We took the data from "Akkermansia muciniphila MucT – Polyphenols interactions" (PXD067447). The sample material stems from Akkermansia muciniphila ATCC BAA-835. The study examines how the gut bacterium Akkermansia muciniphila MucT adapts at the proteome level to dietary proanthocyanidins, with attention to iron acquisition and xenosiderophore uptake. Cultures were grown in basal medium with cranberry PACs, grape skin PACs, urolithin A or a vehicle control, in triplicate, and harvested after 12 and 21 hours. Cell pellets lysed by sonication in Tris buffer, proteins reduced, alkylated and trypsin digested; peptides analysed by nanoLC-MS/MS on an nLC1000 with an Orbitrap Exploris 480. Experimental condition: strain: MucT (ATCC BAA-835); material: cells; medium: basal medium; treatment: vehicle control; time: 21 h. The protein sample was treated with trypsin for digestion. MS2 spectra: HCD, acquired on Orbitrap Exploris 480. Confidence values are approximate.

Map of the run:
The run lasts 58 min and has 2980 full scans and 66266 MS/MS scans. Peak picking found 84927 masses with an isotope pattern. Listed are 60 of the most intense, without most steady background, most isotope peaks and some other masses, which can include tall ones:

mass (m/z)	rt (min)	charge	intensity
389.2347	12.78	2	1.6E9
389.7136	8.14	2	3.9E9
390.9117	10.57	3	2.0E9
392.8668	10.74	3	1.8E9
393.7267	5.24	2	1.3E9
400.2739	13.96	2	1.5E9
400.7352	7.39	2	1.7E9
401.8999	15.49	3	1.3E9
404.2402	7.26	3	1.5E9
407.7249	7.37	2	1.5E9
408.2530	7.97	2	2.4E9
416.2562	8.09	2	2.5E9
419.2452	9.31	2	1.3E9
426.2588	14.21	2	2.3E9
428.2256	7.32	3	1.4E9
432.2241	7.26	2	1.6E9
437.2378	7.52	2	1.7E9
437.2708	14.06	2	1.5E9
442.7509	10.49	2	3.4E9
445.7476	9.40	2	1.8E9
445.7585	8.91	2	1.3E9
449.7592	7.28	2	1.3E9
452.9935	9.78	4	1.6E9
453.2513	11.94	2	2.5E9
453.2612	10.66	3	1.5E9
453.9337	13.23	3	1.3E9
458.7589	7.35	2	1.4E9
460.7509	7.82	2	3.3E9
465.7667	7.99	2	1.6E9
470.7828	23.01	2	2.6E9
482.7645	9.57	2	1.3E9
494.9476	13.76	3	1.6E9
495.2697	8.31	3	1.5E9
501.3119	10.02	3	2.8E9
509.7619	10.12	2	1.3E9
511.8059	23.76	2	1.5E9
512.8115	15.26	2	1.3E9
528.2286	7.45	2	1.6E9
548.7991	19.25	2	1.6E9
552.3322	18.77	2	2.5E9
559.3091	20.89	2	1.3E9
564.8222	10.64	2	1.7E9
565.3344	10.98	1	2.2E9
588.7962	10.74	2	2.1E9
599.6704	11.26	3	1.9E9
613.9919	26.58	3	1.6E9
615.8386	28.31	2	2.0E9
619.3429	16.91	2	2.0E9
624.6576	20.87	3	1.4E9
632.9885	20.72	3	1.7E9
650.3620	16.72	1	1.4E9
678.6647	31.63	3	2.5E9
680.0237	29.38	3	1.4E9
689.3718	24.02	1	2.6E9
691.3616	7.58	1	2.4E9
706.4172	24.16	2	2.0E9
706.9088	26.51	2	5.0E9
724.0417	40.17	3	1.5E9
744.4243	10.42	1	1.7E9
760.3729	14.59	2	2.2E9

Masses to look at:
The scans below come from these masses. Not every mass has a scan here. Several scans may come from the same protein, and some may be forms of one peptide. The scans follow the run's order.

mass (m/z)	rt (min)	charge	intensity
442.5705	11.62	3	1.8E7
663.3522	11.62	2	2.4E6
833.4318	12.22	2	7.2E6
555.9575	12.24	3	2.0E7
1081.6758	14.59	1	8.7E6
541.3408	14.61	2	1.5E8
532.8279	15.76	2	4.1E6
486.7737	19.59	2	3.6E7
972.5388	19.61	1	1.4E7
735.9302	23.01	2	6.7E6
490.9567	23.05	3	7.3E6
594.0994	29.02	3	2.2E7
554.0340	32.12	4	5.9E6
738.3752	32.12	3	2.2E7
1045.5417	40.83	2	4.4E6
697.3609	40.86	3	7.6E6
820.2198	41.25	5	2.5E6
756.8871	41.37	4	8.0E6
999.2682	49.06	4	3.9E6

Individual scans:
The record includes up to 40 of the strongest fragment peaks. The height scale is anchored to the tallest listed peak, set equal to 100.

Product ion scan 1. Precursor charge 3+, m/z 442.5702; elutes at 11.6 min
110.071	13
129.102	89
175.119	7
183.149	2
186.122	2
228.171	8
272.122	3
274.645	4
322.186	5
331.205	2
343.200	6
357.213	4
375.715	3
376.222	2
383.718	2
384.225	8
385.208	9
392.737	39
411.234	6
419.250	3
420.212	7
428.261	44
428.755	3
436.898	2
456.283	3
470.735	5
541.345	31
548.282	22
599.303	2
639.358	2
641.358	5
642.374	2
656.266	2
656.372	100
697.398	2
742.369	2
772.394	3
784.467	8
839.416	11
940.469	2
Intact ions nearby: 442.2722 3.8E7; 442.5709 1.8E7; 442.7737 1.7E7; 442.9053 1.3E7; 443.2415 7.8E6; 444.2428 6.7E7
Annotated peaks: [(175.119, "y1+ +R"), (322.186, "y2+ +F"), (548.282, "y4+ +PE"), (274.645, "y4++"), (742.369, "y6+ +GH"), (839.416, "y7+ +P"), (420.212, "y7++"), (940.469, "y8+ +T"), (470.735, "y8++"), (599.303, "y11++ +GSI"), (186.122, "b2+ +KG"), (641.358, "b7+"), (436.898, "precursor-NH3+++"), (110.071, "imm H")]
ID: KGSITPGHPEFR [confident]
From: Transketolase (Amuc_0530, B2UNZ8)

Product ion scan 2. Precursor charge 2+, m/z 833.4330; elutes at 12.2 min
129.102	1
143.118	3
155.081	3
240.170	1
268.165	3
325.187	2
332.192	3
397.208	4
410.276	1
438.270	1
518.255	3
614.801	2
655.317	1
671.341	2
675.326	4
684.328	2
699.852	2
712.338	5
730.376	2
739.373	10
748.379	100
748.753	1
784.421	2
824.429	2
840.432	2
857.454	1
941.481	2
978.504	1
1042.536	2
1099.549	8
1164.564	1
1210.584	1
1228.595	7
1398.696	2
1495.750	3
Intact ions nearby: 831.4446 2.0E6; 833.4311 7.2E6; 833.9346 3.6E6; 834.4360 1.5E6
Annotated peaks: [(332.192, "y4+"), (518.255, "y6+ +GE"), (655.317, "y7+ +H"), (712.338, "y8+ +G"), (840.432, "y9+ +K"), (941.481, "y10+ +T"), (1042.536, "y11+ +T"), (1099.549, "y12+ +G"), (1228.595, "y13+ +E"), (614.801, "y13++"), (671.341, "y14++ +I"), (1398.696, "y15+ +G"), (699.852, "y15++"), (1495.750, "y16+ +P"), (748.379, "y16++"), (268.165, "b3+ +GIP"), (325.187, "b4+ +G"), (438.270, "b5+ +I"), (129.102, "y1-H2O+"), (1210.584, "y13-H2O+"), (739.373, "y16-H2O++"), (143.118, "a2+"), (240.170, "a3+"), (410.276, "a5+"), (824.429, "precursor-H2O++"), (155.081, "internal PG"), (397.208, "internal PGIE")]
ID: GIPGIEGTTKGHGEGGAK [confident]
From: Transketolase (Amuc_0530, B2UNZ8)

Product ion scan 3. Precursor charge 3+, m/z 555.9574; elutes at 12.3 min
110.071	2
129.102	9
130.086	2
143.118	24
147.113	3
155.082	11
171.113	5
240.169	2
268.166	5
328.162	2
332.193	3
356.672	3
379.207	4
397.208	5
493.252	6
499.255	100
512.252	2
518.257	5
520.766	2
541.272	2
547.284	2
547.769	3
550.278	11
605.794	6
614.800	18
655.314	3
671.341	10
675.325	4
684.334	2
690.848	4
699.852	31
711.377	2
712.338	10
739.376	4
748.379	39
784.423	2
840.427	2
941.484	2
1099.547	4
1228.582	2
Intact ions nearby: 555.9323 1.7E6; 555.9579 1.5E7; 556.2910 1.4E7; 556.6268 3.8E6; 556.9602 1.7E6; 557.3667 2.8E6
Same neutral mass as scan 2, at another charge and at about the same time. The peaks in common include that scan's y9+, y10+, y12+, y13+, y13++, y14++, y15++ and y16++.
Annotated peaks: [(147.113, "y1+ +K"), (332.193, "y4+ +GGA"), (518.257, "y6+ +GE"), (655.314, "y7+ +H"), (328.162, "y7++"), (712.338, "y8+ +G"), (356.672, "y8++"), (840.427, "y9+ +K"), (941.484, "y10+ +T"), (1099.547, "y12+ +GT"), (550.278, "y12++"), (1228.582, "y13+ +E"), (614.800, "y13++"), (671.341, "y14++ +I"), (699.852, "y15++ +G"), (748.379, "y16++ +P"), (499.255, "y16+++"), (171.113, "b2+ +GI"), (268.166, "b3+ +P"), (129.102, "y1-H2O+"), (130.086, "y1-NH3+"), (541.272, "y12-H2O++"), (605.794, "y13-H2O++"), (690.848, "y15-H2O++"), (739.376, "y16-H2O++"), (143.118, "a2+"), (240.169, "a3+"), (155.082, "internal PG"), (397.208, "internal PGIE"), (110.071, "imm H")]
ID: GIPGIEGTTKGHGEGGAK [confident]
From: Transketolase (Amuc_0530, B2UNZ8)

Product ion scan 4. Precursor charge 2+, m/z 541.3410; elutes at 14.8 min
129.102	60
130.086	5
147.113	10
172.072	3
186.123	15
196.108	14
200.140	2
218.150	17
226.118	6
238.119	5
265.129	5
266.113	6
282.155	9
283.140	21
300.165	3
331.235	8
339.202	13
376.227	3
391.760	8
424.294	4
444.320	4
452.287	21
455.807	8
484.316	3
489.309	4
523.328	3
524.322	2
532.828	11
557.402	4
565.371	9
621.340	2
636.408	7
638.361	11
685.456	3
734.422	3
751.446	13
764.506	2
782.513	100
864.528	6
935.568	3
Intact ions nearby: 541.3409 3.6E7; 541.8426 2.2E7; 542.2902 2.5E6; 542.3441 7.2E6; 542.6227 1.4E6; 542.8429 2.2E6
Annotated peaks: [(147.113, "y1+ +K"), (218.150, "y2+ +A"), (331.235, "y3+ +I"), (444.320, "y4+ +I"), (557.402, "y5+ +L"), (685.456, "y6+ +Q"), (782.513, "y7+ +P"), (391.760, "y7++"), (455.807, "y8++ +K"), (484.316, "y9++ +G"), (172.072, "b2+ +NG"), (300.165, "b3+ +K"), (638.361, "b6+ +PQL"), (751.446, "b7+ +I"), (376.227, "b7++"), (864.528, "b8+ +I"), (935.568, "b9+ +A"), (129.102, "y1-H2O+"), (130.086, "y1-NH3+"), (200.140, "y2-H2O+"), (282.155, "b3-H2O+"), (283.140, "b3-NH3+"), (621.340, "b6-NH3+"), (734.422, "b7-NH3+"), (532.828, "precursor-NH3++"), (186.123, "internal GK"), (226.118, "internal PQ"), (339.202, "internal PQL"), (452.287, "internal PQLI"), (565.371, "internal PQLII"), (636.408, "internal PQLIIA")]
ID: NGKPQLIIAK [confident]
From: Transketolase (Amuc_0530, B2UNZ8)

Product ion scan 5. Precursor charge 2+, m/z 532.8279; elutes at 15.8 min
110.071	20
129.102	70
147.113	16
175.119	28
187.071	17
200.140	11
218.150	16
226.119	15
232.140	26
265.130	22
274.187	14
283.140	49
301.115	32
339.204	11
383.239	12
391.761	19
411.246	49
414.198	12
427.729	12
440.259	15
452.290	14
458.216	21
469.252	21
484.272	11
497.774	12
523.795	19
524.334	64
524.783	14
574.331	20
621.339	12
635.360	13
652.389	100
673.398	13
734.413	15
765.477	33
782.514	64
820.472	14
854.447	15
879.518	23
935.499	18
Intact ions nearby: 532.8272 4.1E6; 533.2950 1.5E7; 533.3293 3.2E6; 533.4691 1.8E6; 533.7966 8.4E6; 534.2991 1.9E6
Compared with scan 4, the neutral mass is about 17.03 Da lighter. Recurring here: that scan's y1+, y2+, y7+ and y7++. Shifted by that mass: that scan's b3+ to 283.140, b6+ to 621.339, b7+ to 734.413.
Annotated peaks: [(147.113, "y1+ +K"), (218.150, "y2+ +A"), (782.514, "y7+"), (391.761, "y7++"), (283.140, "b3+ +N[Ammonia-loss]GK"), (621.339, "b6+ +PQL"), (734.413, "b7+ +I"), (129.102, "y1-H2O+"), (200.140, "y2-H2O+"), (265.130, "b3-H2O+"), (339.204, "internal PQL"), (452.290, "internal PQLI")]
ID: N[Ammonia-loss]GKPQLIIAK [likely]
From: Transketolase (Amuc_0530, B2UNZ8), if the peptide is right

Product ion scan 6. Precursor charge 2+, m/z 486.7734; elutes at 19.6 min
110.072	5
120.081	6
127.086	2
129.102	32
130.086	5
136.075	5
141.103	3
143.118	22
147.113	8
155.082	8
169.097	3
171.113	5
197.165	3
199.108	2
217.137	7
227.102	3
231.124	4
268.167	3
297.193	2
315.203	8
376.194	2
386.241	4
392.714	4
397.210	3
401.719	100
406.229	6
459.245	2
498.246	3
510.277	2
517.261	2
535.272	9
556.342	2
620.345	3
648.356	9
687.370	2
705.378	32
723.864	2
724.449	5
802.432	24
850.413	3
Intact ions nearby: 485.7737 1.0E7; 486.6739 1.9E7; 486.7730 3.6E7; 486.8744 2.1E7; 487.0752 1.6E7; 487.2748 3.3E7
Compared with scan 3, the neutral mass is about 693.32 Da lighter. The peaks in common include scan 3's b2+, b3+ and y1+. Moved by the same mass, divided by the ion's charge: that scan's y12+ to 406.229 (y4+ here), y13+ to 535.272 (y5+ here), y16++ to 401.719 (y8++ here).
Annotated peaks: [(147.113, "y1+ +K"), (406.229, "y4+ +GTT"), (535.272, "y5+ +E"), (648.356, "y6+ +I"), (705.378, "y7+ +G"), (802.432, "y8+ +P"), (401.719, "y8++"), (171.113, "b2+ +GI"), (268.167, "b3+ +P"), (129.102, "y1-H2O+"), (130.086, "y1-NH3+"), (517.261, "y5-H2O+"), (687.370, "y7-H2O+"), (392.714, "y8-H2O++"), (143.118, "a2+"), (127.086, "internal PG-CO"), (155.082, "internal PG"), (397.210, "internal PGIE")]
ID: GIPGIEGTTK [confident]
From: Transketolase (Amuc_0530, B2UNZ8)

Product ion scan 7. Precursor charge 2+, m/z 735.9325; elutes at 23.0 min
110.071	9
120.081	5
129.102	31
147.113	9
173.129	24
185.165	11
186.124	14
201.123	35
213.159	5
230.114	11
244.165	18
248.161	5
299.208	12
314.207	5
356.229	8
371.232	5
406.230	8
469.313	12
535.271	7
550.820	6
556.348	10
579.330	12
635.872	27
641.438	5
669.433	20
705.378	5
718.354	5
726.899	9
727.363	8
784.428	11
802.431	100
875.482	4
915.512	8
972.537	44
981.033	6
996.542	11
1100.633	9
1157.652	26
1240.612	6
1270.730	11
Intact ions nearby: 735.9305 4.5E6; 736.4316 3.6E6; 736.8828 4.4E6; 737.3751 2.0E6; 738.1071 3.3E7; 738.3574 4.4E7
Against scan 6, the neutral mass is about 498.32 Da heavier. Recurring here: that scan's y1+, y4+, y5+, y7+ and y8+. Moved by the same mass: that scan's b2+ to 669.433 (b7+ here).
Annotated peaks: [(147.113, "y1+ +K"), (248.161, "y2+ +T"), (406.230, "y4+ +GT"), (535.271, "y5+ +E"), (705.378, "y7+ +GI"), (802.431, "y8+ +P"), (915.512, "y9+ +I"), (972.537, "y10+ +G"), (1100.633, "y11+ +K"), (550.820, "y11++"), (1157.652, "y12+ +G"), (579.330, "y12++"), (1270.730, "y13+ +I"), (635.872, "y13++"), (201.123, "b2+ +TV"), (314.207, "b3+ +I"), (371.232, "b4+ +G"), (556.348, "b6+ +KG"), (669.433, "b7+ +I"), (129.102, "y1-H2O+"), (173.129, "a2+"), (641.438, "a7+"), (185.165, "internal VI-CO"), (186.124, "internal GK"), (213.159, "internal VI"), (299.208, "internal IGK"), (356.229, "internal IGKG")]
ID: TVIGKGIPGIEGTTK [confident]
From: Transketolase (Amuc_0530, B2UNZ8)

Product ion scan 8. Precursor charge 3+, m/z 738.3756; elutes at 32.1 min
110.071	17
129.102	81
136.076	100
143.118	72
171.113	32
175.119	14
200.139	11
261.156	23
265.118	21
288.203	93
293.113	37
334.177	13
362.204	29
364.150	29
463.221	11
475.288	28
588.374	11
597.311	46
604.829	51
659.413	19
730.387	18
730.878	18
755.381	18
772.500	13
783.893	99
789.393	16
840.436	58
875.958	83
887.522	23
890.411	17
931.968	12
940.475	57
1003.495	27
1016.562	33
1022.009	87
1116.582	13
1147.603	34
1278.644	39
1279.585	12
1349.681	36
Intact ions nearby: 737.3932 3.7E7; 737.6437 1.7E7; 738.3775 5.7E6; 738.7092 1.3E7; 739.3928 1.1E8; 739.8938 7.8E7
Annotated peaks: [(175.119, "y1+ +R"), (288.203, "y2+ +I"), (597.311, "y5+ +GHD"), (604.829, "y10++"), (755.381, "y12++ +WD"), (783.893, "y13++ +G"), (840.436, "y14++ +L"), (875.958, "y15++ +A"), (940.475, "y16++ +E"), (1022.009, "y17++ +Y"), (171.113, "b2+ +AV"), (334.177, "b3+ +Y"), (463.221, "b4+ +E"), (931.968, "y16-NH3++"), (143.118, "a2+"), (265.118, "internal YE-CO"), (293.113, "internal YE"), (364.150, "internal YEA"), (110.071, "imm H"), (136.076, "imm Y")]
ID: AVYEALGWDVRQIDGHDIR [confident]
From: Transketolase (Amuc_0530, B2UNZ8)

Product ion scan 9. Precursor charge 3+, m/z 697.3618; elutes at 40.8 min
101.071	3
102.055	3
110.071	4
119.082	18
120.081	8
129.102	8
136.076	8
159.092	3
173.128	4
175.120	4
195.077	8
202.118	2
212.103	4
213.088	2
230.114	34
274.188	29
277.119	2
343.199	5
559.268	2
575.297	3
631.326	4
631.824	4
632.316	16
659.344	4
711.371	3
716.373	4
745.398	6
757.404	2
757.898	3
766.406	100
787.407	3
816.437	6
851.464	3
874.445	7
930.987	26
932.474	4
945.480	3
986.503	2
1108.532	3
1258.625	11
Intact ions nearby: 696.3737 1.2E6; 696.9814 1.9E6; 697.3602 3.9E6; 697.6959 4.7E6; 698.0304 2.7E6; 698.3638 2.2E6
Annotated peaks: [(175.120, "y1+ +R"), (274.188, "y2+ +V"), (575.297, "y4+ +WD"), (632.316, "y5+ +G"), (745.398, "y6+ +L"), (816.437, "y7+ +A"), (945.480, "y8+ +E"), (766.406, "y13++"), (874.445, "y15++ +TD"), (930.987, "y16++ +L"), (230.114, "b2+ +TQ"), (343.199, "b3+ +L"), (559.268, "b5+ +TD"), (757.404, "y13-H2O++"), (757.898, "y13-NH3++"), (986.503, "y17-NH3++"), (212.103, "b2-H2O+"), (213.088, "b2-NH3+"), (202.118, "a2+"), (716.373, "internal PRAVYE"), (101.071, "imm Q"), (102.055, "imm E"), (136.076, "imm Y"), (159.092, "imm W")]
ID: TQLTDPRAVYEALGWDVR [confident]
From: Transketolase (Amuc_0530, B2UNZ8)

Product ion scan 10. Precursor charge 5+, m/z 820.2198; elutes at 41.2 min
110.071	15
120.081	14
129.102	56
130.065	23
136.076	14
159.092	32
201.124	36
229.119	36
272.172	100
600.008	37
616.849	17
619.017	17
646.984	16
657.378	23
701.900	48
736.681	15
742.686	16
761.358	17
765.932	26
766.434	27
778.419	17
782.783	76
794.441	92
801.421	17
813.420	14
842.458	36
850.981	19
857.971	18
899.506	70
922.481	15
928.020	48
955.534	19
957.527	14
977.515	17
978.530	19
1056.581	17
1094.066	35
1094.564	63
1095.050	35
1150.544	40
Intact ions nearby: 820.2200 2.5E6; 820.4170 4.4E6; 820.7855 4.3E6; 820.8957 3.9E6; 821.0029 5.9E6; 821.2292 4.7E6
Annotated peaks: [(616.849, "y12++"), (701.900, "y14++ +GI"), (765.932, "y15++ +Q"), (794.441, "y16++ +G"), (850.981, "y17++ +L"), (899.506, "y18++ +P"), (600.008, "y18+++"), (928.020, "y19++ +G"), (619.017, "y19+++"), (978.530, "y20++ +T"), (778.419, "b8+"), (1150.544, "b22++"), (842.458, "y17-NH3++"), (201.124, "internal SI"), (229.119, "internal VE"), (110.071, "imm H"), (120.081, "imm F"), (766.434, "y15++ iso1")]
ID: KGSITPGHPEFRDTEGVECTTGPLGQGIANAVGFALSARR [possible]
From: Transketolase (Amuc_0530, B2UNZ8), if the peptide is right

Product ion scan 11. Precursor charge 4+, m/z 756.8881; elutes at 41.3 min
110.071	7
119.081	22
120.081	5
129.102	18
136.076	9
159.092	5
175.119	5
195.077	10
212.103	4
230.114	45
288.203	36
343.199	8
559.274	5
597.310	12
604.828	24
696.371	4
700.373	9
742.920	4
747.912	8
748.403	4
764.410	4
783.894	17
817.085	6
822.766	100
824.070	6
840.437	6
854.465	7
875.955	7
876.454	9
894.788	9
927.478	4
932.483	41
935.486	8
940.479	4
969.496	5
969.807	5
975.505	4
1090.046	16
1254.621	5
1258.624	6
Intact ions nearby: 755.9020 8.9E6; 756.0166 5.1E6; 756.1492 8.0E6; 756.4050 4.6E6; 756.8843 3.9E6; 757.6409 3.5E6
Compared with scan 8, this peptide measures about 811.42 Da heavier. Shared peaks include scan 8's y1+, y2+, y5+, y10++, y13++, y14++, y15++ and y16++.
Annotated peaks: [(175.119, "y1+ +R"), (288.203, "y2+ +I"), (597.310, "y5+ +GHD"), (604.828, "y10++"), (783.894, "y13++ +GWD"), (840.437, "y14++ +L"), (875.955, "y15++ +A"), (940.479, "y16++ +E"), (822.766, "y21+++"), (894.788, "y23+++ +TD"), (932.483, "y24+++ +L"), (230.114, "b2+ +TQ"), (343.199, "b3+ +L"), (559.274, "b5+ +TD"), (212.103, "b2-H2O+"), (110.071, "imm H"), (136.076, "imm Y"), (159.092, "imm W"), (876.454, "y15++ iso1")]
ID: TQLTDPRAVYEALGWDVRQIDGHDIR [probable]
From: Transketolase (Amuc_0530, B2UNZ8)

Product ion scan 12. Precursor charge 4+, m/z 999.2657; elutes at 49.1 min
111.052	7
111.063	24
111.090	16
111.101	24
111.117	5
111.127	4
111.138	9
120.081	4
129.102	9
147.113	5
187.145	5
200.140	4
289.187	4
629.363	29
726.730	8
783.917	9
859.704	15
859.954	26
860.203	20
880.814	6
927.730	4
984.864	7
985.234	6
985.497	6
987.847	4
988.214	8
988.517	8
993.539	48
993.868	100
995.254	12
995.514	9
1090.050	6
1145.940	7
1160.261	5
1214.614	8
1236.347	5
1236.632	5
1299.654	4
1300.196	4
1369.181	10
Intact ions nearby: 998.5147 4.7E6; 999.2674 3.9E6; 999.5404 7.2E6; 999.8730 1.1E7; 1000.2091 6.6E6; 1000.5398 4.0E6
Annotated peaks: [(147.113, "y1+ +K"), (289.187, "y3+ +AA"), (988.517, "y10+"), (629.363, "y12++ +IR"), (783.917, "y15++ +GHD"), (726.730, "y20+++"), (1145.940, "y31+++"), (1214.614, "b21++"), (1369.181, "b24++ +GHD"), (129.102, "y1-H2O+"), (200.140, "y2-H2O+")]
ID: TQLTDPRAVYEALGWDVRQIDGHDIRAIESAVEAAK [possible]
From: Transketolase (Amuc_0530, B2UNZ8), if the peptide is right

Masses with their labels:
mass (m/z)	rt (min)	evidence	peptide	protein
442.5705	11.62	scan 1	KGSITPGHPEFR	Transketolase (B2UNZ8)
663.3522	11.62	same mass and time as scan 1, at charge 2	KGSITPGHPEFR	Transketolase (B2UNZ8)
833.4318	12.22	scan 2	GIPGIEGTTKGHGEGGAK	Transketolase (B2UNZ8)
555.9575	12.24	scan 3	GIPGIEGTTKGHGEGGAK	Transketolase (B2UNZ8)
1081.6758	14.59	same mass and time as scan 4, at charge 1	NGKPQLIIAK	Transketolase (B2UNZ8)
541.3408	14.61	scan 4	NGKPQLIIAK	Transketolase (B2UNZ8)
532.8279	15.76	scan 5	N[Ammonia-loss]GKPQLIIAK (uncertain)	Transketolase (B2UNZ8), if the peptide is right
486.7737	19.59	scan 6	GIPGIEGTTK	Transketolase (B2UNZ8)
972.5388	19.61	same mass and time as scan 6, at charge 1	GIPGIEGTTK	Transketolase (B2UNZ8)
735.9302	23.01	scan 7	TVIGKGIPGIEGTTK	Transketolase (B2UNZ8)
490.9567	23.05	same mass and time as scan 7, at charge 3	TVIGKGIPGIEGTTK	Transketolase (B2UNZ8)
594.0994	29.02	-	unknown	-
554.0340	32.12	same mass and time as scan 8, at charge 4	AVYEALGWDVRQIDGHDIR	Transketolase (B2UNZ8)
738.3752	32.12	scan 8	AVYEALGWDVRQIDGHDIR	Transketolase (B2UNZ8)
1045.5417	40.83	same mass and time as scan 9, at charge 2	TQLTDPRAVYEALGWDVR	Transketolase (B2UNZ8)
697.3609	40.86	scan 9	TQLTDPRAVYEALGWDVR	Transketolase (B2UNZ8)
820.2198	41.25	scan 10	KGSITPGHPEFRDTEGVECTTGPLGQGIANAVGFALSARR (uncertain)	Transketolase (B2UNZ8), if the peptide is right
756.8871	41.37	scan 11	TQLTDPRAVYEALGWDVRQIDGHDIR	Transketolase (B2UNZ8)
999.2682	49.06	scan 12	TQLTDPRAVYEALGWDVRQIDGHDIRAIESAVEAAK (uncertain)	Transketolase (B2UNZ8), if the peptide is right

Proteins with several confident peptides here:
- Scans 1, 2, 3, 4, 6, 7, 8, 9 and 11: 8 peptides of Transketolase (Amuc_0530, B2UNZ8). These scans cover residues 105-116, 208-233 and 247-279 of its 677 residues. Scans 5, 10 and 12 may belong here too.